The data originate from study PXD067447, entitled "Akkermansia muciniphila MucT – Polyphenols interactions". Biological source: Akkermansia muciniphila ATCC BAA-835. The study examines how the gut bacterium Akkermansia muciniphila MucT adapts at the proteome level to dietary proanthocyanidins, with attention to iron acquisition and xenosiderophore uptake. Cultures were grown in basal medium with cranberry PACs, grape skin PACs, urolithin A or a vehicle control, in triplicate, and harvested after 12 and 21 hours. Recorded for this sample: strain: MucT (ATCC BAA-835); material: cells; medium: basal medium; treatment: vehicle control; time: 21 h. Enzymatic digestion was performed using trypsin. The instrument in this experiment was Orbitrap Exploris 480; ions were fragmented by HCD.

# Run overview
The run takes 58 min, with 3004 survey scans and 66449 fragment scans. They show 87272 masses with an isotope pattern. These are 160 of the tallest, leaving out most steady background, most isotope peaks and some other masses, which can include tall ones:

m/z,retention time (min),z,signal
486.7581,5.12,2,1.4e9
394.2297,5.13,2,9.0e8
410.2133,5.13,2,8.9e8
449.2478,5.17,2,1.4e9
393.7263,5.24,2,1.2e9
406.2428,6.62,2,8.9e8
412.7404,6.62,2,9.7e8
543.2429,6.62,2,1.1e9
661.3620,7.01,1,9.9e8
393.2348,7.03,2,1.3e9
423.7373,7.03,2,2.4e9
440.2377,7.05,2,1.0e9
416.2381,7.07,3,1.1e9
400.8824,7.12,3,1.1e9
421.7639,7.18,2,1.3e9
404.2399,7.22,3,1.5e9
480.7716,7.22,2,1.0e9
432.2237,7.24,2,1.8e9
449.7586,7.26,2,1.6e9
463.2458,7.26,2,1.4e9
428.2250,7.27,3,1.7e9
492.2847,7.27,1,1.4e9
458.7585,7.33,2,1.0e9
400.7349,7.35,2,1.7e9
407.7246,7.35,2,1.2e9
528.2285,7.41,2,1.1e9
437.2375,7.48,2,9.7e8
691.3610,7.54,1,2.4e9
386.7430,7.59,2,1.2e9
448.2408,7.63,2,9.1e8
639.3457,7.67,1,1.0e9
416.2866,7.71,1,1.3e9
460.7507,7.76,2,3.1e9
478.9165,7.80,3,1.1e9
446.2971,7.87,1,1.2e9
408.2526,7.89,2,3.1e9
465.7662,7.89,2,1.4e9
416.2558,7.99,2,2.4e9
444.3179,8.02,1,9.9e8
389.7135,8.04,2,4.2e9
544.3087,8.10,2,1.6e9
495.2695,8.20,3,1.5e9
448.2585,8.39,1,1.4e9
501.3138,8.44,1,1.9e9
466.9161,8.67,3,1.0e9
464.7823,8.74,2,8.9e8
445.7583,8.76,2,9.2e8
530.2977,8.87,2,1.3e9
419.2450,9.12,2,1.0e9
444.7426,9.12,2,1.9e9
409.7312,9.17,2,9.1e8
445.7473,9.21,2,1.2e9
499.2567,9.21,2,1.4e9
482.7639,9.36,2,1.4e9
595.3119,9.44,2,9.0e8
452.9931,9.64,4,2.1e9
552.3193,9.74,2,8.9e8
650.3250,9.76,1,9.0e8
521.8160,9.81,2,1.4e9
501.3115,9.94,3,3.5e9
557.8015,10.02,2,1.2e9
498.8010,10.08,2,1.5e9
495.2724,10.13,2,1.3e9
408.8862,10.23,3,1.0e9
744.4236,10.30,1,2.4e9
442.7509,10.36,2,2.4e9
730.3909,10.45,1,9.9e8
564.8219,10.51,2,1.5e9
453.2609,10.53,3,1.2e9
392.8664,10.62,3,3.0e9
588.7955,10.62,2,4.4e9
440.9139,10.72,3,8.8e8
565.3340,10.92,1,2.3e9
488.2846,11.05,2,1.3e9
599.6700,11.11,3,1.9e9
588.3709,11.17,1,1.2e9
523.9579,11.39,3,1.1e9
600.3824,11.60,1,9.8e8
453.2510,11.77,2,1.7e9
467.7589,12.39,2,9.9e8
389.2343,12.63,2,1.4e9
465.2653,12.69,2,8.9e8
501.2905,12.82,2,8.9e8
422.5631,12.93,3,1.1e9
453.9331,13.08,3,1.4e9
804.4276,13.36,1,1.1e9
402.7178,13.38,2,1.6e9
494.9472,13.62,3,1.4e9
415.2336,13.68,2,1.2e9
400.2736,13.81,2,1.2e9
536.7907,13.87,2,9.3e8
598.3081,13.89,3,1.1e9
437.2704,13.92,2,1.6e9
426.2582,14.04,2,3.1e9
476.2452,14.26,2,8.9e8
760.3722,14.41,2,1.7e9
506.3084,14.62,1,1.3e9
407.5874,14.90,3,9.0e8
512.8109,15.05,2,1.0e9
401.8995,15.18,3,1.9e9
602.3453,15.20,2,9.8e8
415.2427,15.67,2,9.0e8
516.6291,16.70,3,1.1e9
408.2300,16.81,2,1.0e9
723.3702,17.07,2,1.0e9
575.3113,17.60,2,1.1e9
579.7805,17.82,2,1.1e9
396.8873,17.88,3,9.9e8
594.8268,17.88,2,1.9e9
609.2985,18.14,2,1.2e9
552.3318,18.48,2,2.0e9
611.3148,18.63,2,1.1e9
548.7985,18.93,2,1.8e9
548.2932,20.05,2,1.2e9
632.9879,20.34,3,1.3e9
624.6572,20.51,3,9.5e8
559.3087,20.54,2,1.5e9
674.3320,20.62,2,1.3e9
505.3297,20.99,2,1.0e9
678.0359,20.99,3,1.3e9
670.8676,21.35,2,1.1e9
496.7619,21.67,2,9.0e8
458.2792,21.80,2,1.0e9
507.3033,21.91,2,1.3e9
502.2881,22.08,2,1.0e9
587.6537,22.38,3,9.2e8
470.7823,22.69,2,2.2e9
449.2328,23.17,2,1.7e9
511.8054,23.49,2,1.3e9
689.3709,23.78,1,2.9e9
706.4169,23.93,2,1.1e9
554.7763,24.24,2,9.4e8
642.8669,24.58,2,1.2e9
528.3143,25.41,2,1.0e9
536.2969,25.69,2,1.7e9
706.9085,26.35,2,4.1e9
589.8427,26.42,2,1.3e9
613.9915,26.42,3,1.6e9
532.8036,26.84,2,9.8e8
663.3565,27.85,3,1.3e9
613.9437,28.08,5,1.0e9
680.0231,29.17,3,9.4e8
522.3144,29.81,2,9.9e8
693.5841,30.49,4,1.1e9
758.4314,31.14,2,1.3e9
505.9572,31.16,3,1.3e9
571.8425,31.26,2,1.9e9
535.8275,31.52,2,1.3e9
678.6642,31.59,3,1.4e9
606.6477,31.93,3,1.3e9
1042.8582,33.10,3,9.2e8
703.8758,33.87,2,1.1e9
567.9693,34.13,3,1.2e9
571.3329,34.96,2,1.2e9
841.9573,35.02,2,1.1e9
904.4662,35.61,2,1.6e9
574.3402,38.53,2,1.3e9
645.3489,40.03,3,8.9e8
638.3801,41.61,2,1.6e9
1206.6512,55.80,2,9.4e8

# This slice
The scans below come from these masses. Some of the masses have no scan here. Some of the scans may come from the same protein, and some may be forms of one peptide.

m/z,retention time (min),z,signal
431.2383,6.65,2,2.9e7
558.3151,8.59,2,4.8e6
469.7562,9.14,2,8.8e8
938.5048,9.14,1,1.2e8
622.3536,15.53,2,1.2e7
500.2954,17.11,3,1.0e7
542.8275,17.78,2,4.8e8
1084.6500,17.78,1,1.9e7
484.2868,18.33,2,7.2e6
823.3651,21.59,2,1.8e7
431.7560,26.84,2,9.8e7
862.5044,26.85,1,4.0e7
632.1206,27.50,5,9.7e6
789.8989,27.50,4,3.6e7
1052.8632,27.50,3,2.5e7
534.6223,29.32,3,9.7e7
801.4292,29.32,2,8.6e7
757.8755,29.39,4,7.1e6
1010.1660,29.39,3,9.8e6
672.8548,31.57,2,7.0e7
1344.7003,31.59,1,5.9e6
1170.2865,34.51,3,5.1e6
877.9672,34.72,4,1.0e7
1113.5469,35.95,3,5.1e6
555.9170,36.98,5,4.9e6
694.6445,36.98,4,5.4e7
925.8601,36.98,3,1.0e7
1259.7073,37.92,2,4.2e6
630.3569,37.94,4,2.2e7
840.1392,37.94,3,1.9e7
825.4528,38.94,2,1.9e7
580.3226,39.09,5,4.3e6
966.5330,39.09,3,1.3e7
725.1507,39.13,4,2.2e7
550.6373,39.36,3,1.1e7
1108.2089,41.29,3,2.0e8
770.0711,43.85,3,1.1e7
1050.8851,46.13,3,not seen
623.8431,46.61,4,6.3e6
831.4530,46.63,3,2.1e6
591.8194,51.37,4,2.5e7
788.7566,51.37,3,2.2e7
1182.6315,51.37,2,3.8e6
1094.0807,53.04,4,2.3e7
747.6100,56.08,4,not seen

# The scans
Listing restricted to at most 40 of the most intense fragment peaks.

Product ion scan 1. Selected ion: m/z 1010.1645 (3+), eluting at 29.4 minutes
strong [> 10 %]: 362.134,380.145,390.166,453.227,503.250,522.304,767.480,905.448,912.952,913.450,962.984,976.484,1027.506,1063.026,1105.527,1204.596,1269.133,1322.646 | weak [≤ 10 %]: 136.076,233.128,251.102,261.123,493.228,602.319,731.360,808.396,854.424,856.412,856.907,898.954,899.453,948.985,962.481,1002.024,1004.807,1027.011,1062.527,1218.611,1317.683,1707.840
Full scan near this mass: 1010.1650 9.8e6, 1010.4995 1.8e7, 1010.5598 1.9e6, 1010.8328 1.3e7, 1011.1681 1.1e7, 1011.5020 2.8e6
Fragment annotation:
  136.076 imm Y
  233.128 int(PY-CO)
  251.102 b2
  261.123 int(PY)
  362.134 b3-H2O
  380.145 b3
  390.166 int(PYE)
  453.227 y8++
  493.228 b4
  503.250 int(PYEI)
  522.304 y4
  602.319 int(PYEIV)
  731.360 int(PYEIVE)
  808.396 y7
  856.412 b14++
  856.907 b14++ iso1
  905.448 y8
  912.952 b15++
  913.450 b15++ iso1
  962.481 b16++
  962.984 b16++ iso1
  976.484 y9
  1027.011 b17++
  1027.506 b17++ iso1
  1062.527 b18++
  1063.026 b18++ iso1
  1105.527 y10
  1204.596 y11
  1317.683 y12
  1322.646 b11
Peptide matches:
* YSELTEEDKKVPYEIVEAPNGDAYIR: 90%
Source protein: Chaperone protein DnaK (dnaK, B2UKV6)

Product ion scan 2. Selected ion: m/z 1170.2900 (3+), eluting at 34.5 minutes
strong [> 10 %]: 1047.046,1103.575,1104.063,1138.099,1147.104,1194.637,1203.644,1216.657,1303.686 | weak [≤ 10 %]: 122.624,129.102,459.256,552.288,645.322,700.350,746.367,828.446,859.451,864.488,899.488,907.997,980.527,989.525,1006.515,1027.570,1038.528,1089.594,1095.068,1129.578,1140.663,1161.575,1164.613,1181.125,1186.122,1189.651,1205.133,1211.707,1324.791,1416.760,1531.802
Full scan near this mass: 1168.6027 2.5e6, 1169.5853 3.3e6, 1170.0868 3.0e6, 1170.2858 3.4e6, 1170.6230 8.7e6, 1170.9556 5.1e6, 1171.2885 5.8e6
Fragment annotation:
  129.102 y1-H2O
  459.256 y5
  552.288 y11++
  645.322 y7
  700.350 b6
  746.367 y8
  828.446 b7
  859.451 y9
  864.488 b16++
  899.488 b8
  907.997 b17++
  980.527 b18-H2O++
  989.525 b18++
  1006.515 y10
  1027.570 b9
  1038.528 b19-NH3++
  1047.046 b19++
  1095.068 b20-NH3++
  1103.575 y11
  1138.099 b21-H2O++
  1140.663 b10
  1147.104 b21++
  1164.613 p-NH3+++
  1194.637 b22-H2O++
  1203.644 b22++
  1211.707 b11
  1216.657 y12
  1303.686 y13
  1324.791 b12
  1416.760 y14
  1531.802 y15
Peptide matches:
* IKEEAEKAKIALSSTQSYDISLPFITADASGPK: 99%
Source protein: Chaperone protein DnaK (dnaK, B2UKV6)

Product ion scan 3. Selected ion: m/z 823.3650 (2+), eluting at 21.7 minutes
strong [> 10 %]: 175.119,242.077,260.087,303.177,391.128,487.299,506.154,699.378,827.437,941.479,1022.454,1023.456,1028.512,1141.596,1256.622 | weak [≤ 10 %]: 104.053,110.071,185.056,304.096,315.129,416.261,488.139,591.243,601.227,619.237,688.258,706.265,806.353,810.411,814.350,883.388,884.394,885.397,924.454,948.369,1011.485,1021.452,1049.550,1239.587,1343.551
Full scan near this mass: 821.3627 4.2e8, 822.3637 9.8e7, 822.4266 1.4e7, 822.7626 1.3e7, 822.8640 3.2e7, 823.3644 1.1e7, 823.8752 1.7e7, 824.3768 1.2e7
Fragment annotation: none made
Peptide matches: no reliable match

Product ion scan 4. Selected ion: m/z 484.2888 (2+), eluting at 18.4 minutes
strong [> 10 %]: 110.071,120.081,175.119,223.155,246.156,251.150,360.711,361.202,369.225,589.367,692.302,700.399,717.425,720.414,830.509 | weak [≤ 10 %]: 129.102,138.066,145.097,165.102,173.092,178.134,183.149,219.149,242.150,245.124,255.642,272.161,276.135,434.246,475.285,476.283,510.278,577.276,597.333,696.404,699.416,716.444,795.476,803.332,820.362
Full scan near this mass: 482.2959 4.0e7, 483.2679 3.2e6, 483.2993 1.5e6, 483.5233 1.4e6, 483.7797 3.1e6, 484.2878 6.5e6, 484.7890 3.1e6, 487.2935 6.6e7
Fragment annotation:
  110.071 imm H
  175.119 y1
  223.155 a2
  242.150 int(IQ)
  245.124 y2-NH3
  251.150 b2
  361.202 b3-H2O
  475.285 p-H2O++
  476.283 y4
  589.367 y5
  699.416 y6-H2O
  700.399 y6-NH3
  717.425 y6
  830.509 y7
Peptide matches:
* HIQLTLSR: 99%
Source protein: Chaperone protein DnaK (dnaK, B2UKV6)

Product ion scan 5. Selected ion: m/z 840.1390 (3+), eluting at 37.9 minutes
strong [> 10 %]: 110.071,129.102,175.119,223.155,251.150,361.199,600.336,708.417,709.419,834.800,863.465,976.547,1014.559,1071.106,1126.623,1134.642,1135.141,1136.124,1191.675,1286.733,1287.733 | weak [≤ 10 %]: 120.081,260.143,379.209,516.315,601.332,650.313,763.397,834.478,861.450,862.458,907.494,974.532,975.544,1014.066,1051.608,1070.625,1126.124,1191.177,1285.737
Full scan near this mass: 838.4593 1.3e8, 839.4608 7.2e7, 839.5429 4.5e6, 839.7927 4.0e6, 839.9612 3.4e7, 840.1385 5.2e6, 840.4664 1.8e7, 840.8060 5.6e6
Fragment annotation:
  110.071 imm H
  175.119 y1
  223.155 a2
  251.150 b2
  361.199 b3-H2O
  379.209 b3
  516.315 y4
  1014.066 y17++
  1126.124 y19-NH3++
  1126.623 y19-NH3++ iso1
  1134.642 y19++
  1191.177 y20++
Peptide matches:
* HIQLTLSRPKLEQLTEDLLDR: 90%
Source protein: Chaperone protein DnaK (dnaK, B2UKV6)

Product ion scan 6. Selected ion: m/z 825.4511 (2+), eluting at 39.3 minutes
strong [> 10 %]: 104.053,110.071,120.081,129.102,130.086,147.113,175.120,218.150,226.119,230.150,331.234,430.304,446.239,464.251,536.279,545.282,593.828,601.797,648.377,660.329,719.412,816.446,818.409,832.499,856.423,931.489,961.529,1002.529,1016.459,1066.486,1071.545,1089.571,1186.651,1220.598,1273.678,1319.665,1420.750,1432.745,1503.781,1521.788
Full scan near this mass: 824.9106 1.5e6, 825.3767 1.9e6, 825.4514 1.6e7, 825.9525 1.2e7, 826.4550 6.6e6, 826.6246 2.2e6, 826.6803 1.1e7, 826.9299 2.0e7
Fragment annotation:
  104.053 imm M
  120.081 imm F
  129.102 y1-H2O
  130.086 y1-NH3
  147.113 y1
  218.150 y2
  226.119 int(PQ)
  230.150 b2
  331.234 y3
  430.304 y4
  446.239 b4-H2O
  464.251 b4
  536.279 b10-H2O++
  545.282 b10++
  593.828 y11++
  601.797 b11-H2O++
  648.377 y6
  660.329 b12++
  719.412 y7
  816.446 p-H2O++
  818.409 b7
  832.499 y8
  931.489 b8
  961.529 y9
  1002.529 b9
  1071.545 b10-H2O
  1186.651 y11
  1220.598 b11
  1273.678 y12
  1319.665 b12
  1420.750 y13
  1432.745 b13
  1503.781 b14
  1521.788 y14
Peptide matches:
* KTFSPQEIASMVLAK: 99%
Source protein: Chaperone protein DnaK (dnaK, B2UKV6)

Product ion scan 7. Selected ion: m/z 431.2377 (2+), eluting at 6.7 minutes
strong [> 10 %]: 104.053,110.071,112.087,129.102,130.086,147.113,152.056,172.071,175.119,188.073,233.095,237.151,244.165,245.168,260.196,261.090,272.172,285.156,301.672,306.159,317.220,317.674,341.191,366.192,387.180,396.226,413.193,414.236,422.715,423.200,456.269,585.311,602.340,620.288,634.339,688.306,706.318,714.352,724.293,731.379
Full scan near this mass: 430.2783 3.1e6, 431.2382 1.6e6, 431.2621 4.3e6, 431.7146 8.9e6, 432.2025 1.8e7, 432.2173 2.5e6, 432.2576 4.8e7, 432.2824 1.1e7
Fragment annotation:
  129.102 y1-H2O
  130.086 y1-NH3
  147.113 y1
  306.159 b6-NH3++
  620.288 y6
Peptide matches:
* LKADAESK: 90%
Source protein: Chaperone protein DnaK (dnaK, B2UKV6)

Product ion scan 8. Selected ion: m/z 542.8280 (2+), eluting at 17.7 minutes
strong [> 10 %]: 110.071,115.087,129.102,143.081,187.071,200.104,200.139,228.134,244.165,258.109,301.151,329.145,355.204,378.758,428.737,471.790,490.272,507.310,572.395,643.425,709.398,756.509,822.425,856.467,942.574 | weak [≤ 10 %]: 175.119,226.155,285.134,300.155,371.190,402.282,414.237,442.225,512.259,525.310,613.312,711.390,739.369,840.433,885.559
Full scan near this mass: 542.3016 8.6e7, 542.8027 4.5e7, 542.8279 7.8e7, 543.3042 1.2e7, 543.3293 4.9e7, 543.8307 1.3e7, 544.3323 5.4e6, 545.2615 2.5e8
Fragment annotation:
  115.087 a2
  143.081 b2
  175.119 y1
  187.071 int(GE)
  200.104 b3
  258.109 int(AGE)
  300.155 int(GEI)
  301.151 a4
  329.145 b4
  371.190 int(AGEI)
  378.758 y7++
  402.282 y3
  471.790 y9++
  507.310 y10++
  643.425 y6
  756.509 y7
  885.559 y8
  942.574 y9
Peptide matches:
* AAGEIAGLKVR: 99%
Source protein: Chaperone protein DnaK (dnaK, B2UKV6)
Another precursor seems to contribute: NIFHGGITPK (2+, m/z 542.30): b2 228.134, y2 244.165, b4 512.259, y7 709.398, b8 840.433, y8 856.467

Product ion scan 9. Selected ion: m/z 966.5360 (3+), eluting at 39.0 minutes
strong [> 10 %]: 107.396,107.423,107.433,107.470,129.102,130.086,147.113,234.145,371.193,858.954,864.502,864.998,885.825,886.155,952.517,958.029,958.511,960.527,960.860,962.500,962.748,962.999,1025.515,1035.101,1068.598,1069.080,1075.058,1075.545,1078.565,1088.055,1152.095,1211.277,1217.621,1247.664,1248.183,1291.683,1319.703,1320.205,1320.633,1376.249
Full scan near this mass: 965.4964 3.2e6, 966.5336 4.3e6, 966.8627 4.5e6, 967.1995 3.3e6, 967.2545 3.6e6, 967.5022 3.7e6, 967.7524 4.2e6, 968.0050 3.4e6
Fragment annotation:
  129.102 y1-H2O
  130.086 y1-NH3
  147.113 y1
  371.193 b3
  864.502 y16++
  864.998 y16++ iso1
  885.825 y24+++
  886.155 y24+++ iso1
  960.527 p-H2O+++
  960.860 p-NH3+++
  1035.101 y19++
  1068.598 b18++
  1247.664 b22++
  1319.703 b24++
  1320.205 b24++ iso1
  1376.249 b25++
Peptide matches:
* LEQLTEDLLDRTRKPVLDCIAASGLK: 90%
Source protein: Chaperone protein DnaK (dnaK, B2UKV6)

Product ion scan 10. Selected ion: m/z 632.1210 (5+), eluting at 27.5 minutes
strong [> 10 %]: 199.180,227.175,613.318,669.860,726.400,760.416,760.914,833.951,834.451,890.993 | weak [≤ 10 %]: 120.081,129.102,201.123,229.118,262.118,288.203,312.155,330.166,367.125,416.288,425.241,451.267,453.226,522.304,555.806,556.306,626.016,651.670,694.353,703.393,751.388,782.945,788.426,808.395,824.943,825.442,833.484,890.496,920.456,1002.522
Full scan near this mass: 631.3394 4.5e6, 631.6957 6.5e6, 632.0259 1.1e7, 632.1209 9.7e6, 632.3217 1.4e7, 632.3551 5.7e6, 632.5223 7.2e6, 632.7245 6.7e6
Compared with scan 1, the neutral mass is about 128.10 Da heavier. Recurring here: that scan's y4, y7 and y8++. Shifted by that mass, divided by the ion's charge: that scan's b14++ to 920.456 (b15++ here).
Fragment annotation:
  288.203 y2
  451.267 y3
  453.226 y8++
  522.304 y4
  651.670 b16+++
  694.353 y6
  751.388 b19+++
  808.395 y7
  920.456 b15++
Peptide matches:
* KYSELTEEDKKVPYEIVEAPNGDAYIR: 90%
Source protein: Chaperone protein DnaK (dnaK, B2UKV6)

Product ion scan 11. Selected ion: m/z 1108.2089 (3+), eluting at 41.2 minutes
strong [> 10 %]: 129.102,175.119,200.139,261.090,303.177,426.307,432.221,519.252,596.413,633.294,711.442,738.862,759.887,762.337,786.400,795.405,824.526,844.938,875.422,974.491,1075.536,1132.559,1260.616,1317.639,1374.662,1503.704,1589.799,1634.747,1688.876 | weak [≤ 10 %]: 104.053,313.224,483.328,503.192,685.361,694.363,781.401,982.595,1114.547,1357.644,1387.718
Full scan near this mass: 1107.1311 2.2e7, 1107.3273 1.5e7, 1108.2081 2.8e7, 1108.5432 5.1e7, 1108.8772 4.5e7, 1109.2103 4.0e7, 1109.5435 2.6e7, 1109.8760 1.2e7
Fragment annotation:
  104.053 imm M
  175.119 y1
  200.139 b2
  261.090 int(ME)
  303.177 y3
  313.224 b3
  426.307 b4
  432.221 y4
  483.328 b5
  519.252 y5
  596.413 b6
  633.294 y6
  685.361 b14-H2O++
  694.363 b14++
  711.442 b7
  759.887 b15++
  762.337 y7
  786.400 b16-H2O++
  795.405 b16++
  824.526 b8
  844.938 b17++
  875.422 y8
  974.491 y9
  982.595 b10
  1075.536 y10
  1114.547 y11-H2O
  1132.559 y11
  1260.616 y12
  1317.639 y13
  1357.644 y14-NH3
  1374.662 y14
  1387.718 b14
  1503.704 y15
  1589.799 b16
  1634.747 y16
  1688.876 b17
Peptide matches:
* AKILGIDLGTTNSCMAVMEGGQGTVLENSEGAR: 99%
Source protein: Chaperone protein DnaK (dnaK, B2UKV6)

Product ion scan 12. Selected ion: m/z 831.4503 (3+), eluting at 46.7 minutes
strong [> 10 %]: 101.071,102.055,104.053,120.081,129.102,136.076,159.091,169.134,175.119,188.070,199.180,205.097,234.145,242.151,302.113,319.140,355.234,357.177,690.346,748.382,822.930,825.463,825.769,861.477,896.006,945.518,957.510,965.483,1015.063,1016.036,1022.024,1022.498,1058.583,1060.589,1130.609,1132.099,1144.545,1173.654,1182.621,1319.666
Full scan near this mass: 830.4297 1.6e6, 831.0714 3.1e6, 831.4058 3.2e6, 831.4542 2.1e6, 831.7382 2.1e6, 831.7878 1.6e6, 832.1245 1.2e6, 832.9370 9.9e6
Compared with scan 6, the neutral mass is about 842.44 Da heavier. Recurring here: that scan's b12. Shifted by that mass, divided by the ion's charge: that scan's y2 to 1060.589 (y10 here), y11++ to 1015.063 (y19++ here).
Fragment annotation:
  101.071 imm Q
  102.055 imm E
  104.053 imm M
  120.081 imm F
  129.102 y1-H2O
  234.145 y2
  748.382 y7
  825.463 p-H2O+++
  825.769 p-NH3+++
  861.477 y8
  957.510 y18-H2O++
  1015.063 y19++
  1058.583 y20++
  1060.589 y10
  1132.099 y21++
  1182.621 y22++
  1319.666 b12
Peptide matches:
* KTFSPQEIASMVLAKLKADAESK: 90%
Source protein: Chaperone protein DnaK (dnaK, B2UKV6)

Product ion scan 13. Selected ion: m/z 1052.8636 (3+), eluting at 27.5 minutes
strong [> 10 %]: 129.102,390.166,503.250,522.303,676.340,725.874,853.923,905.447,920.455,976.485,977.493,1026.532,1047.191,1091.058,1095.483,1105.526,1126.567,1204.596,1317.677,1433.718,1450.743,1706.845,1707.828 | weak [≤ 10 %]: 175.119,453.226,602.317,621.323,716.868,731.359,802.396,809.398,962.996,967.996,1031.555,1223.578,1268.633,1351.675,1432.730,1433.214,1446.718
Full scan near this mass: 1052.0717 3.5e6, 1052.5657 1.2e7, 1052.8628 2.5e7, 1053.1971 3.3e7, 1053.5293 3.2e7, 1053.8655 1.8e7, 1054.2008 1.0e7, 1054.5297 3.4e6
Same neutral mass as scan 10, at another charge and at about the same time. Shared peaks include that scan's b15++, y4 and y8++.
Fragment annotation:
  175.119 y1
  390.166 int(PYE)
  453.226 y8++
  503.250 int(PYEI)
  522.303 y4
  602.317 int(PYEIV)
  621.323 b5
  676.340 b11++
  716.868 b12-H2O++
  725.874 b12++
  731.359 int(PYEIVE)
  853.923 y15++
  905.447 y8
  920.455 b15++
  967.996 b16-H2O++
  976.485 y9
  977.493 y9 iso1
  1026.532 b17++
  1031.555 y18++
  1047.191 p-NH3+++
  1091.058 b18++
  1095.483 b9
  1105.526 y10
  1126.567 b19++
  1204.596 y11
  1223.578 b10
  1268.633 y22++
  1317.677 y12
  1351.675 b11
  1432.730 b12-H2O
  1433.214 y25++
  1433.718 b12-NH3
  1446.718 y13
  1450.743 b12
  1706.845 y15
Peptide matches:
* KYSELTEEDKKVPYEIVEAPNGDAYIR: 99%
Source protein: Chaperone protein DnaK (dnaK, B2UKV6)

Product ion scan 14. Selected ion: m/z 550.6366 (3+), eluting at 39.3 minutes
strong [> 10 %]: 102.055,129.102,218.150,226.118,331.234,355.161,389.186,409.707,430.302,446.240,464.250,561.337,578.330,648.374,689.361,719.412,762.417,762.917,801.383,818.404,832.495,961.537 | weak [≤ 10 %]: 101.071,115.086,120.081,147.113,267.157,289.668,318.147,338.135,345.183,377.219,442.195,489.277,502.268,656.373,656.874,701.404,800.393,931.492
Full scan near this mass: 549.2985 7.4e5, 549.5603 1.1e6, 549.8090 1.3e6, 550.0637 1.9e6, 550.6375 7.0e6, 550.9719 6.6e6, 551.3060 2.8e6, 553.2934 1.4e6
Same neutral mass as scan 6, at another charge and at about the same time. Shared peaks include that scan's y1, y2, y3, y4, y6, y7, y8 and y9.
Fragment annotation:
  101.071 imm Q
  102.055 imm E
  120.081 imm F
  129.102 y1-H2O
  147.113 y1
  218.150 y2
  226.118 int(PQ)
  318.147 int(SMV)
  331.234 y3
  345.183 b6++
  355.161 int(PQE)
  377.219 b3
  389.186 int(ASMV)
  409.707 b7++
  430.302 y4
  442.195 int(SPQE)
  446.240 b4-H2O
  464.250 b4
  561.337 y5
  648.374 y6
  689.361 b6
  701.404 y7-H2O
  719.412 y7
  800.393 b7-H2O
  801.383 b7-NH3
  818.404 b7
  832.495 y8
  931.492 b8
  961.537 y9
Peptide matches:
* KTFSPQEIASMVLAK: 99%
Source protein: Chaperone protein DnaK (dnaK, B2UKV6)

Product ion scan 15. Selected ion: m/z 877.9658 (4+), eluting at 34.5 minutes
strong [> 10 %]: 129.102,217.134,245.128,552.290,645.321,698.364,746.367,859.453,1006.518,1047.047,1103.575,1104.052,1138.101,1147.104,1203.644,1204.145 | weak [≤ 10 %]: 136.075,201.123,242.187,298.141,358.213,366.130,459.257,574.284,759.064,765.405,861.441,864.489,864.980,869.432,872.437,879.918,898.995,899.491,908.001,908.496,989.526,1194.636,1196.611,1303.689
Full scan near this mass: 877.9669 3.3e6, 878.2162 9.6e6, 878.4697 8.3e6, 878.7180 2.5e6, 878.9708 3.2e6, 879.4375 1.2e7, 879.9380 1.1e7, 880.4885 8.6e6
The same neutral mass as scan 2, at another charge and at about the same time. The peaks in common include that scan's y5, y7, y8, y9, y10, y11, y11++ and y13.
Fragment annotation:
  129.102 y1-H2O
  136.075 imm Y
  201.123 int(LS)
  217.134 int(PF-CO)
  242.187 b2
  245.128 int(PF)
  358.213 int(LPF)
  366.130 int(SYD)
  459.257 y5
  552.290 y11++
  574.284 y6
  645.321 y7
  698.364 b19+++
  746.367 y8
  859.453 y9
  864.489 b16++
  898.995 b17-H2O++
  899.491 b8
  908.001 b17++
  908.496 b17++ iso1
  989.526 b18++
  1006.518 y10
  1047.047 b19++
  1103.575 y11
  1138.101 b21-H2O++
  1147.104 b21++
  1194.636 b22-H2O++
  1203.644 b22++
  1204.145 b22++ iso1
  1303.689 y13
Peptide matches:
* IKEEAEKAKIALSSTQSYDISLPFITADASGPK: 90%
Source protein: Chaperone protein DnaK (dnaK, B2UKV6)

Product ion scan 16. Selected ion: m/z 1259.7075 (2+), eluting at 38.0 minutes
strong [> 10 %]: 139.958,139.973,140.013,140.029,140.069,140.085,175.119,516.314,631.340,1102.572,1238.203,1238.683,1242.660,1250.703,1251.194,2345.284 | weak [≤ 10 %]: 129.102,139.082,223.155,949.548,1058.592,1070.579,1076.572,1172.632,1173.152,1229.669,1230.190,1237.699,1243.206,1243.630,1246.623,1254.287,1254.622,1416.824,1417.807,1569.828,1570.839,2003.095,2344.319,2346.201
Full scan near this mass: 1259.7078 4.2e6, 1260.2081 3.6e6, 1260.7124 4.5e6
Fragment annotation:
  175.119 y1
  223.155 a2
  516.314 y4
  631.340 y5
  949.548 b8
  1058.592 b18++
  1102.572 y9
  1172.632 b20++
  1250.703 p-H2O++
  1251.194 p-NH3++
  1416.824 b12
  1569.828 y13
  1570.839 y13 iso1
  2003.095 b17
  2344.319 b20
Peptide matches:
* HIQLTLSRPKLEQLTEDLLDR: 90%
Source protein: Chaperone protein DnaK (dnaK, B2UKV6)

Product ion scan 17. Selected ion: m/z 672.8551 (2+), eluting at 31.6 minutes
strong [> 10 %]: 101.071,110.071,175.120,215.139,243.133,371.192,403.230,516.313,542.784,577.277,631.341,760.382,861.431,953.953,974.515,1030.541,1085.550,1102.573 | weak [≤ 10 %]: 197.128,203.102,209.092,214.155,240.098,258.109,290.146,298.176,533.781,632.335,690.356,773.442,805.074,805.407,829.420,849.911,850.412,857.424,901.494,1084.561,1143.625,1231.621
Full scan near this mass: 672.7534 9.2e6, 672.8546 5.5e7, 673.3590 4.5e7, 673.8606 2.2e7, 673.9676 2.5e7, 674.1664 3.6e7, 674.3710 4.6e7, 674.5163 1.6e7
Relative to scan 16, the neutral mass is about 1173.70 Da lighter. Recurring here: scan 16's y1, y4, y5 and y9.
Fragment annotation:
  101.071 imm Q
  175.120 y1
  215.139 a2
  240.098 int(EQ-H2O)
  243.133 b2
  258.109 int(EQ)
  290.146 y2
  371.192 b3
  403.230 y3
  516.313 y4
  542.784 y9-H2O++
  631.341 y5
  760.382 y6
  861.431 y7
  974.515 y8
  1084.561 y9-H2O
  1085.550 y9-NH3
  1102.573 y9
  1231.621 y10
Peptide matches:
* LEQLTEDLLDR: 99%
Source protein: Chaperone protein DnaK (dnaK, B2UKV6)

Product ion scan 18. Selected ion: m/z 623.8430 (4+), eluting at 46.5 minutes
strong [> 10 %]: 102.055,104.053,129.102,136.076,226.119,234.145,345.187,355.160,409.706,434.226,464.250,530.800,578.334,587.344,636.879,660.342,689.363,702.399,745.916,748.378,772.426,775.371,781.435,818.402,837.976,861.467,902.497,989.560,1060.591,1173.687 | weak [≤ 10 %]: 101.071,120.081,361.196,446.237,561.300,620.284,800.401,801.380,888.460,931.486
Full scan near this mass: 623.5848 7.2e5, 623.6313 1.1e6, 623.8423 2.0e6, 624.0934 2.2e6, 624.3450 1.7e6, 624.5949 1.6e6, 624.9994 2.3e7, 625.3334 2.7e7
The same neutral mass as scan 12, in a different charge state and at about the same time. Recurring here: that scan's y2, y7, y8 and y10.
Fragment annotation:
  101.071 imm Q
  102.055 imm E
  104.053 imm M
  120.081 imm F
  129.102 y1-H2O
  226.119 int(PQ)
  234.145 y2
  345.187 b6++
  355.160 int(PQE)
  409.706 b7++
  434.226 y4
  446.237 b4-H2O
  464.250 b4
  530.800 y10++
  561.300 b5
  578.334 y11-H2O++
  587.344 y11++
  620.284 y6
  636.879 y12++
  660.342 b12++
  689.363 b6
  702.399 y13++
  745.916 y14++
  748.378 y7
  772.426 y15-H2O++
  781.435 y15++
  800.401 b7-H2O
  801.380 b7-NH3
  818.402 b7
  837.976 y16++
  861.467 y8
  902.497 y17++
  931.486 b8
  989.560 y9
  1060.591 y10
  1173.687 y11
Peptide matches:
* KTFSPQEIASMVLAKLKADAESK: 99%
Source protein: Chaperone protein DnaK (dnaK, B2UKV6)

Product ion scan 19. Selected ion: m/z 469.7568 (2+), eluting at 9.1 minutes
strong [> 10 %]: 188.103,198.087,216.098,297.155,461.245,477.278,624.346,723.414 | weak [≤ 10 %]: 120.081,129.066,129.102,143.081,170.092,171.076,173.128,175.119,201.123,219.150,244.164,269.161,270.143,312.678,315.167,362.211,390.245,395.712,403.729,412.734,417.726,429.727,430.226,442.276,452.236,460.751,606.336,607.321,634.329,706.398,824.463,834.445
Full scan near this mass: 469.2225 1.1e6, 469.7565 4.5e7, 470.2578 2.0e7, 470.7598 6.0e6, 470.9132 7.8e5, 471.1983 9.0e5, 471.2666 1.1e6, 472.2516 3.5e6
Fragment annotation:
  120.081 imm F
  173.128 int(TV-CO)
  175.119 y1
  188.103 a2
  198.087 b2-H2O
  201.123 int(TV)
  216.098 b2
  297.155 b3-H2O
  312.678 y5++
  315.167 b3
  362.211 y6++
  390.245 y3
  403.729 y7-H2O++
  412.734 y7++
  460.751 p-H2O++
  461.245 p-NH3++
  477.278 y4
  606.336 y5-H2O
  607.321 y5-NH3
  624.346 y5
  723.414 y6
  824.463 y7
Peptide matches:
* NTVFSSKR: 99%
Source protein: Chaperone protein DnaK (dnaK, B2UKV6)

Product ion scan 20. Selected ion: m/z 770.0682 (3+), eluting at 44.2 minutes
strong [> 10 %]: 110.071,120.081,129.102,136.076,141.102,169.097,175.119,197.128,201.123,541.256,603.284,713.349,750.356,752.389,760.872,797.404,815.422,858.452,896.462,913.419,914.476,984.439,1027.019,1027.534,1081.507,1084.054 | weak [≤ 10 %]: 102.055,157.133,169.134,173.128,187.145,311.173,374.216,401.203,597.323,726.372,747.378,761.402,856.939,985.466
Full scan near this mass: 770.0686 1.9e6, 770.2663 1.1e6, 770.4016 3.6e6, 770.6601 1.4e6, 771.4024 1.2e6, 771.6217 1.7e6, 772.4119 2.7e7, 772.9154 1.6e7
Fragment annotation:
  102.055 imm E
  120.081 imm F
  136.076 imm Y
  141.102 int(PA-CO)
  169.097 int(PA)
  169.134 int(VP-CO)
  173.128 int(TV-CO)
  175.119 y1
  197.128 int(VP)
  201.123 int(TV)
  374.216 y3
  401.203 b4
  541.256 y9++
  597.323 b6-H2O
  603.284 y5
  726.372 b7-H2O
  747.378 y13++
  750.356 y6
  797.404 b8-H2O
  815.422 b8
  896.462 b9-H2O
  913.419 y7
  914.476 b9
  984.439 y8
  1081.507 y9
Peptide matches:
* LGETITEAVITVPAYFNDAQR: 99%
Source protein: Chaperone protein DnaK (dnaK, B2UKV6)

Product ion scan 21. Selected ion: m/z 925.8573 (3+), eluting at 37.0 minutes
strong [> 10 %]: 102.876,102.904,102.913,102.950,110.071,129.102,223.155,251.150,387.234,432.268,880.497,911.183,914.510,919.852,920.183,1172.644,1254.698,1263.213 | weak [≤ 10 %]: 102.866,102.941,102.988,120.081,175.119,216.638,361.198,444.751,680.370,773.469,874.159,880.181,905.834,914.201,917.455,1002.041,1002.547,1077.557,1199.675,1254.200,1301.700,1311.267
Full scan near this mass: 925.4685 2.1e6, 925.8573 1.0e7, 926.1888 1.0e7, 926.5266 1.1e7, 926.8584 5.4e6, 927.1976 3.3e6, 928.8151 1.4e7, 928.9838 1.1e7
Compared with scan 16, this peptide measures about 257.15 Da heavier. Recurring here: scan 16's b20++ and y1. Shifted by that mass: that scan's y4 to 773.469 (y6 here).
Fragment annotation:
  110.071 imm H
  175.119 y1
  216.638 y3++
  223.155 a2
  251.150 b2
  361.198 b3-H2O
  387.234 y6++
  432.268 y3
  444.751 y7++
  680.370 y11++
  773.469 y6
  919.852 p-H2O+++
  920.183 p-NH3+++
  1002.041 b17++
  1002.547 b17++ iso1
  1172.644 b20++
  1254.200 y21-H2O++
  1254.698 y21-NH3++
  1263.213 y21++
Peptide matches:
* HIQLTLSRPKLEQLTEDLLDRTR: 90%
Source protein: Chaperone protein DnaK (dnaK, B2UKV6)

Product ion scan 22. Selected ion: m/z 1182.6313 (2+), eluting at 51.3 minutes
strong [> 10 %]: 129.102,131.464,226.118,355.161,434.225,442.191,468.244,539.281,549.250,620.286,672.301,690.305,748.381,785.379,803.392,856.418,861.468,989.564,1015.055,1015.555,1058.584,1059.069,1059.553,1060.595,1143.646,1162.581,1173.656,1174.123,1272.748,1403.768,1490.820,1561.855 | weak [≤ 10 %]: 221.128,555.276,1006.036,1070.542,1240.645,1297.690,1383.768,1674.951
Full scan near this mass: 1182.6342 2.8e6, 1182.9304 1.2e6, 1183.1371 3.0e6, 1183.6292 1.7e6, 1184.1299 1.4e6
Against scan 12, the neutral mass is about 128.08 Da lighter. Recurring here: that scan's y7, y8, y10 and y19++.
Fragment annotation:
  129.102 y1-H2O
  221.128 a2
  226.118 int(PQ)
  355.161 int(PQE)
  434.225 y4
  442.191 int(SPQE)
  468.244 int(PQEI)
  539.281 int(PQEIA)
  549.250 y5
  620.286 y6
  672.301 b6-H2O
  690.305 b6
  748.381 y7
  785.379 b7-H2O
  803.392 b7
  856.418 b8-H2O
  861.468 y8
  989.564 y9
  1006.036 y19-H2O++
  1015.055 y19++
  1015.555 y19++ iso1
  1060.595 y10
  1174.123 p-NH3++
  1272.748 y12
  1490.820 y14
  1561.855 y15
  1674.951 y16
Peptide matches:
* TFSPQEIASMVLAKLKADAESK: 99%
Source protein: Chaperone protein DnaK (dnaK, B2UKV6)

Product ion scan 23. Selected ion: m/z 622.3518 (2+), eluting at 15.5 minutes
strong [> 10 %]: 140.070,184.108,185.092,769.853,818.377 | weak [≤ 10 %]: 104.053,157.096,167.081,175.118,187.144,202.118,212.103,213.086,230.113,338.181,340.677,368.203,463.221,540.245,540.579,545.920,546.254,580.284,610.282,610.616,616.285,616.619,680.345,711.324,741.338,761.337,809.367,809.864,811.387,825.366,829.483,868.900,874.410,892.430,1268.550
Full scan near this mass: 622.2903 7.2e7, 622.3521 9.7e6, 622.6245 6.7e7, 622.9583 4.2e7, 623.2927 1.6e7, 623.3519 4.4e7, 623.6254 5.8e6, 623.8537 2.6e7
Fragment annotation:
  829.483 y9
Peptide matches:
* NATKAAGEIAGLK: 60%
Source protein: Chaperone protein DnaK (dnaK, B2UKV6), if the peptide is right
Another precursor seems to contribute: QTPGGRPTNMNMNQYR (3+, m/z 622.29): y1 175.118, b2 230.113, y2 338.181, y4 580.284, y5 711.324, y6 825.366, y10 1268.550

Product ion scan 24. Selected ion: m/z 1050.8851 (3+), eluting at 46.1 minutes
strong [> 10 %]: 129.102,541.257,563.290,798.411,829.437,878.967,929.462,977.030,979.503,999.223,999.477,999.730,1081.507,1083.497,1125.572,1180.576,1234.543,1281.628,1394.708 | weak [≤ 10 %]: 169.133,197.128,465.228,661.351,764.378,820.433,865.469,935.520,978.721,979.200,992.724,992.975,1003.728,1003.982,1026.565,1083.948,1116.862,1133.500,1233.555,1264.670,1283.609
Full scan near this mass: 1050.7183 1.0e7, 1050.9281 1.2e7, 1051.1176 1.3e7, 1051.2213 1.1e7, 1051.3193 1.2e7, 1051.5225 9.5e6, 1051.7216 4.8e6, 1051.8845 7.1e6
Fragment annotation:
  169.133 int(VP-CO)
  197.128 int(VP)
  541.257 y9++
  563.290 b11-NH3++
  820.433 b16-H2O++
  829.437 b16++
  878.967 b17++
  935.520 b18++
  977.030 b19-H2O++
  1026.565 b20-H2O++
  1081.507 y9
  1125.572 b11-NH3
  1180.576 y10
  1281.628 y11
  1394.708 y12
Peptide matches:
* LKADAESKLGETITEAVITVPAYFNDAQR: 60%
Source protein: Chaperone protein DnaK (dnaK, B2UKV6), if the peptide is right

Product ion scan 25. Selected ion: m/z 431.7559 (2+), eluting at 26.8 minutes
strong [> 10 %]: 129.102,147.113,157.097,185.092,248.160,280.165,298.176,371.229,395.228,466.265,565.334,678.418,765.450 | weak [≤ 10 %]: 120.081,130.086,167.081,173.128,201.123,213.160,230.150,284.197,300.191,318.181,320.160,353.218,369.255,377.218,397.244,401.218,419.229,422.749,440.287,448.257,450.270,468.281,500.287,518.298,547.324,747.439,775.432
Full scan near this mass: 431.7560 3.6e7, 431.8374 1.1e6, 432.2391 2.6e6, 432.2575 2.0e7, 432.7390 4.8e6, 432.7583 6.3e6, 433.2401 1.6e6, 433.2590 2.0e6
Fragment annotation:
  120.081 imm F
  129.102 y1-H2O
  130.086 y1-NH3
  147.113 y1
  157.097 a2
  167.081 b2-H2O
  173.128 int(SI-CO)
  185.092 b2
  201.123 int(SI)
  213.160 int(IV)
  230.150 y2-H2O
  248.160 y2
  280.165 b3-H2O
  284.197 int(IVA)
  298.176 b3
  300.191 int(SIV)
  318.181 int(VAF)
  320.160 int(AFT)
  371.229 int(SIVA)
  377.218 y3-H2O
  395.228 y3
  397.244 b4
  419.229 int(VAFT)
  422.749 p-H2O++
  440.287 a5
  448.257 y4-H2O
  450.270 b5-H2O
  466.265 y4
  468.281 b5
  547.324 y5-H2O
  565.334 y5
  678.418 y6
  747.439 y7-H2O
  765.450 y7
Peptide matches:
* PSIVAFTK: 99%
Source protein: Chaperone protein DnaK (dnaK, B2UKV6)

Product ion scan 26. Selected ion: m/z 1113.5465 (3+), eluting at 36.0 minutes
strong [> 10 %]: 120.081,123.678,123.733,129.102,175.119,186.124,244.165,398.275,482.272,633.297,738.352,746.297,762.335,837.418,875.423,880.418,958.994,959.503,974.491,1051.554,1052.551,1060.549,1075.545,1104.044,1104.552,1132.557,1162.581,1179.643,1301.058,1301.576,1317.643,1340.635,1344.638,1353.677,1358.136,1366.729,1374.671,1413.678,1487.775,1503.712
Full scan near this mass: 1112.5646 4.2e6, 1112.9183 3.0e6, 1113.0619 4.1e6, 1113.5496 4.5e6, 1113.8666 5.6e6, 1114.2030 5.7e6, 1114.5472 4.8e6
Fragment annotation:
  175.119 y1
  633.297 y6
  762.335 y7
  875.423 y8
  974.491 y9
  1075.545 y10
  1104.044 b22++
  1104.552 b22++ iso1
  1132.557 y11
  1317.643 y13
  1344.638 b27-H2O++
  1353.677 b27++
  1374.671 y14
  1503.712 y15
Peptide matches:
* AKILGIDLGTTNSCM[Oxidation]AVMEGGQGTVLENSEGAR: 45%
* AKILGIDLGTTNSCMAVM[Oxidation]EGGQGTVLENSEGAR: 45%
The doubt is over which residue is modified.
Source protein: Chaperone protein DnaK (dnaK, B2UKV6)

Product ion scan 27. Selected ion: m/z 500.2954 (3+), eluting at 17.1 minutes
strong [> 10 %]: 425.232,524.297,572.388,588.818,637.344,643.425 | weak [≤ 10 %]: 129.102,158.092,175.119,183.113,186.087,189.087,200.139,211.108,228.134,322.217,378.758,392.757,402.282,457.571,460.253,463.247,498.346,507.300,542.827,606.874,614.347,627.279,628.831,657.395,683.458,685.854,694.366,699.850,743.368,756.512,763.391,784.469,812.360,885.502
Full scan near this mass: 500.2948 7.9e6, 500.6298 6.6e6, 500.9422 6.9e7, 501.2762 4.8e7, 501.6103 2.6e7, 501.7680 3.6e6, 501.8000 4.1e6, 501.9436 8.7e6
Relative to scan 8, the neutral mass is about 414.22 Da heavier. The peaks in common include that scan's y1, y3, y6, y7 and y7++. Shifted by that mass: that scan's b4 to 743.368 (b8 here).
Fragment annotation:
  158.092 a2
  175.119 y1
  186.087 b2
  322.217 y6++
  378.758 y7++
  402.282 y3
  542.827 y11++
  572.388 y5
  606.874 y12++
  643.425 y6
  657.395 y13++
  743.368 b8
  756.512 y7
Peptide matches:
* NATKAAGEIAGLKVR: 99%
Source protein: Chaperone protein DnaK (dnaK, B2UKV6)

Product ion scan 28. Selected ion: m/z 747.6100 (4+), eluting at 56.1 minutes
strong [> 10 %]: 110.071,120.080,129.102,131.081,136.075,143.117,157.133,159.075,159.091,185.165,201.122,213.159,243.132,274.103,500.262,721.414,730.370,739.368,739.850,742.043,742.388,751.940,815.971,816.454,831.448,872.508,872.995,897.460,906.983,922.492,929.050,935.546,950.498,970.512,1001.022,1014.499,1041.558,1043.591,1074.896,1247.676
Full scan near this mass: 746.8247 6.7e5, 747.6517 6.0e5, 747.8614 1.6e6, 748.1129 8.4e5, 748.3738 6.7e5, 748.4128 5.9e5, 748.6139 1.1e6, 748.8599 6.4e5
Fragment annotation:
  110.071 imm H
  120.080 imm F
  129.102 y1-H2O
  131.081 a2
  159.075 b2
  159.091 imm W
  274.103 b3
  721.414 y6
Peptide matches:
* ASDGDTHLGGDDWDNAIINWIIGEFKK: 60%
Source protein: Chaperone protein DnaK (dnaK, B2UKV6), if the peptide is right

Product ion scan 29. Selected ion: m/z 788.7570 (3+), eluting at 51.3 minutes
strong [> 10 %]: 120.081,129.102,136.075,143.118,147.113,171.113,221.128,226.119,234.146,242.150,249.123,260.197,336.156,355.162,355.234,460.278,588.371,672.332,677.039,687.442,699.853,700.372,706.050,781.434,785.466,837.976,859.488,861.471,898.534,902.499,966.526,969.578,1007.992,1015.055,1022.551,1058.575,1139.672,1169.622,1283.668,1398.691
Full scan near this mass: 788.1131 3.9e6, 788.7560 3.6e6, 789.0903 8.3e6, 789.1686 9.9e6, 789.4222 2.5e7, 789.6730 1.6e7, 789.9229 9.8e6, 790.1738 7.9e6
Relative to scan 12, the neutral mass is about 128.08 Da lighter. Shared peaks include that scan's y2, y8, y19++ and y20++.
Fragment annotation:
  120.081 imm F
  129.102 y1-H2O
  147.113 y1
  221.128 a2
  234.146 y2
  249.123 b2
  336.156 b3
  355.162 int(PQE)
  677.039 y19+++
  706.050 y20+++
  781.434 y15++
  837.976 y16++
  861.471 y8
  902.499 y17++
  966.526 y18++
  1015.055 y19++
  1058.575 y20++
Peptide matches:
* TFSPQEIASMVLAKLKADAESK: 90%
Source protein: Chaperone protein DnaK (dnaK, B2UKV6)
Another precursor seems to contribute: VAALMEVLKLAPQEYVDNFYGDVKAEIK (4+, m/z 789.17): b2 171.113, b3 242.150, y2 260.197, b4 355.234, y4 460.278, y5 588.371, y6 687.442, y8 859.488, y9 1022.551, y10 1169.622, y11 1283.668, y12 1398.691

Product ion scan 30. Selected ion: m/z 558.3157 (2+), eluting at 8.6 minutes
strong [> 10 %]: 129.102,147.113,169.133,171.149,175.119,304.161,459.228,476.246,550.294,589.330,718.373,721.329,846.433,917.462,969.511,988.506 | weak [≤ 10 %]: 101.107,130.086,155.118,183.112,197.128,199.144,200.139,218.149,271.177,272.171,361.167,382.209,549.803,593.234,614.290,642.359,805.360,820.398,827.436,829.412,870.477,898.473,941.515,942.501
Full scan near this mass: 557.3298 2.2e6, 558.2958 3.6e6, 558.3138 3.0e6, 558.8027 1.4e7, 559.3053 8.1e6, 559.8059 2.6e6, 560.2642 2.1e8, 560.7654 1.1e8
Fragment annotation:
  101.107 imm K
  129.102 y1-H2O
  130.086 y1-NH3
  147.113 y1
  200.139 y2-H2O
  218.149 y2
  271.177 y3-H2O
  549.803 p-NH3++
  642.359 b6
  827.436 b8
  870.477 a9
  898.473 b9
  941.515 a10
  969.511 b10
Peptide matches:
* SGERLVGQAAK: 90%
Source protein: Chaperone protein DnaK (dnaK, B2UKV6)

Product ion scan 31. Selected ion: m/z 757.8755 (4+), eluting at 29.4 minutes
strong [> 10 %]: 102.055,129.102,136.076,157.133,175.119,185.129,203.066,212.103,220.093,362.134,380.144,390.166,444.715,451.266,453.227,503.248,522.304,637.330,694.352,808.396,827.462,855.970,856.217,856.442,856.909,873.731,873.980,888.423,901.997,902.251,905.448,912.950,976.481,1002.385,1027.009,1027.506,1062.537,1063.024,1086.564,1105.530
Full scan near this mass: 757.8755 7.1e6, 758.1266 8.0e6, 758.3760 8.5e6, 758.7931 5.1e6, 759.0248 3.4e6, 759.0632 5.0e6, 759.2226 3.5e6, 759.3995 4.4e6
The same neutral mass as scan 1, in a different charge state and at about the same time. Recurring here: that scan's b15++, b17++, y4, y7, y8, y8++, y9 and y10.
Fragment annotation:
  102.055 imm E
  136.076 imm Y
  175.119 y1
  212.103 int(PN)
  362.134 b3-H2O
  380.144 b3
  390.166 int(PYE)
  444.715 y8-NH3++
  451.266 y3
  453.227 y8++
  503.248 int(PYEI)
  522.304 y4
  637.330 y5
  694.352 y6
  808.396 y7
  888.423 y8-NH3
  905.448 y8
  912.950 b15++
  976.481 y9
  1027.009 b17++
  1027.506 b17++ iso1
  1105.530 y10
Peptide matches:
* YSELTEEDKKVPYEIVEAPNGDAYIR: 90%
Source protein: Chaperone protein DnaK (dnaK, B2UKV6)

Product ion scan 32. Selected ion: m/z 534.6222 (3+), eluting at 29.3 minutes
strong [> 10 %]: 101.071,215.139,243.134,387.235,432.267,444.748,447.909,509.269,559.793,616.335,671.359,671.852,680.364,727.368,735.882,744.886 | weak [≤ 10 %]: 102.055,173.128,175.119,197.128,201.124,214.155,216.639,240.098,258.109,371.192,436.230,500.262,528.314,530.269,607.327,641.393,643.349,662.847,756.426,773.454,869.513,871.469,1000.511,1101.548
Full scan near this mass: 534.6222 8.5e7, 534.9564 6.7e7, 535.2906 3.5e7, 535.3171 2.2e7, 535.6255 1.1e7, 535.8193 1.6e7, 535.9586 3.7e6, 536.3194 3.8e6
Against scan 17, this peptide measures about 257.15 Da heavier. Recurring here: that scan's b2, b3 and y1. Moved by the same mass: that scan's y4 to 773.454 (y6 here).
Fragment annotation:
  101.071 imm Q
  102.055 imm E
  175.119 y1
  215.139 a2
  216.639 y3++
  240.098 int(EQ-H2O)
  243.134 b2
  258.109 int(EQ)
  371.192 b3
  387.235 y6++
  432.267 y3
  436.230 y7-NH3++
  444.748 y7++
  500.262 y8-H2O++
  509.269 y8++
  530.269 y4-NH3
  559.793 y9++
  607.327 y10-H2O++
  616.335 y10++
  643.349 y5-NH3
  671.359 y11-H2O++
  671.852 y11-NH3++
  680.364 y11++
  735.882 y12-H2O++
  744.886 y12++
  773.454 y6
  871.469 y7-NH3
  1000.511 y8-NH3
  1101.548 y9-NH3
Peptide matches:
* LEQLTEDLLDRTR: 99%
Source protein: Chaperone protein DnaK (dnaK, B2UKV6)
Another precursor seems to contribute: SILDIPANVK (2+, m/z 535.32): b2 201.124, y5 528.314, y6 641.393, y7 756.426, y8 869.513

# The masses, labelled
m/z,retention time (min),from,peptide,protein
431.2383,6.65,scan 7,LKADAESK,dnaK
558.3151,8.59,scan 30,SGERLVGQAAK,dnaK
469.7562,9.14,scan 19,NTVFSSKR,dnaK
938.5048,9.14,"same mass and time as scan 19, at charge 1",NTVFSSKR,dnaK
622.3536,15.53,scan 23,NATKAAGEIAGLK (uncertain),"dnaK, if the peptide is right"
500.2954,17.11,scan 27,NATKAAGEIAGLKVR,dnaK
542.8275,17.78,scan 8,AAGEIAGLKVR,dnaK
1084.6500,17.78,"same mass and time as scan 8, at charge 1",AAGEIAGLKVR,dnaK
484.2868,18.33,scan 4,HIQLTLSR,dnaK
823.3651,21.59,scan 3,unlabelled,-
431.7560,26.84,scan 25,PSIVAFTK,dnaK
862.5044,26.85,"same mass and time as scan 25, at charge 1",PSIVAFTK,dnaK
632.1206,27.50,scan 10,KYSELTEEDKKVPYEIVEAPNGDAYIR,dnaK
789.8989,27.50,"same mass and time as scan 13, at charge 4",KYSELTEEDKKVPYEIVEAPNGDAYIR,dnaK
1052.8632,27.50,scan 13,KYSELTEEDKKVPYEIVEAPNGDAYIR,dnaK
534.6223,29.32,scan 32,LEQLTEDLLDRTR,dnaK
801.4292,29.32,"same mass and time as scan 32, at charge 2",LEQLTEDLLDRTR,dnaK
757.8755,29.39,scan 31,YSELTEEDKKVPYEIVEAPNGDAYIR,dnaK
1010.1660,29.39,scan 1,YSELTEEDKKVPYEIVEAPNGDAYIR,dnaK
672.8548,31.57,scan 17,LEQLTEDLLDR,dnaK
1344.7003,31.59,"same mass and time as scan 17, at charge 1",LEQLTEDLLDR,dnaK
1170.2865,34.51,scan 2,IKEEAEKAKIALSSTQSYDISLPFITADASGPK,dnaK
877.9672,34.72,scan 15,IKEEAEKAKIALSSTQSYDISLPFITADASGPK,dnaK
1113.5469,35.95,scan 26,AKILGIDLGTTNSCM[Oxidation]AVMEGGQGTVLENSEGAR (site uncertain),dnaK
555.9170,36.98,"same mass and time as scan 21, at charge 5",HIQLTLSRPKLEQLTEDLLDRTR,dnaK
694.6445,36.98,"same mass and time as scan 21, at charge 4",HIQLTLSRPKLEQLTEDLLDRTR,dnaK
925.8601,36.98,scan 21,HIQLTLSRPKLEQLTEDLLDRTR,dnaK
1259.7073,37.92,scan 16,HIQLTLSRPKLEQLTEDLLDR,dnaK
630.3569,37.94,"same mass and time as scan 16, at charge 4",HIQLTLSRPKLEQLTEDLLDR,dnaK
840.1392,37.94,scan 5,HIQLTLSRPKLEQLTEDLLDR,dnaK
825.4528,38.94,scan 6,KTFSPQEIASMVLAK,dnaK
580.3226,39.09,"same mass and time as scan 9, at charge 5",LEQLTEDLLDRTRKPVLDCIAASGLK,dnaK
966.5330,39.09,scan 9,LEQLTEDLLDRTRKPVLDCIAASGLK,dnaK
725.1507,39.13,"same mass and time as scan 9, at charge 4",LEQLTEDLLDRTRKPVLDCIAASGLK,dnaK
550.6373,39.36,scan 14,KTFSPQEIASMVLAK,dnaK
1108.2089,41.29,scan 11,AKILGIDLGTTNSCMAVMEGGQGTVLENSEGAR,dnaK
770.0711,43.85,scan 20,LGETITEAVITVPAYFNDAQR,dnaK
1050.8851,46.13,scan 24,LKADAESKLGETITEAVITVPAYFNDAQR (uncertain),"dnaK, if the peptide is right"
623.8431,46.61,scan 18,KTFSPQEIASMVLAKLKADAESK,dnaK
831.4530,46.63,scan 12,KTFSPQEIASMVLAKLKADAESK,dnaK
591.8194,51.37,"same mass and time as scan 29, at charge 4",TFSPQEIASMVLAKLKADAESK,dnaK
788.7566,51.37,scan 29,TFSPQEIASMVLAKLKADAESK,dnaK
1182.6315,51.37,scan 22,TFSPQEIASMVLAKLKADAESK,dnaK
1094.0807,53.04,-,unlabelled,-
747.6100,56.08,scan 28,ASDGDTHLGGDDWDNAIINWIIGEFKK (uncertain),"dnaK, if the peptide is right"

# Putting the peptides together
- Scans 1, 2, 4, 5, 6, 7, 8, 9, 10, 11, 12, 13, 14, 15, 16, 17, 18, 19, 20, 21, 22, 25, 26, 27, 29, 30, 31 and 32: 20 peptides of Chaperone protein DnaK (dnaK, B2UKV6). These scans cover residues 2-34, 37-55, 64-71, 76-102, 110-168 and 259-327 of its 642 residues. Scans 23, 24 and 28 may belong here too.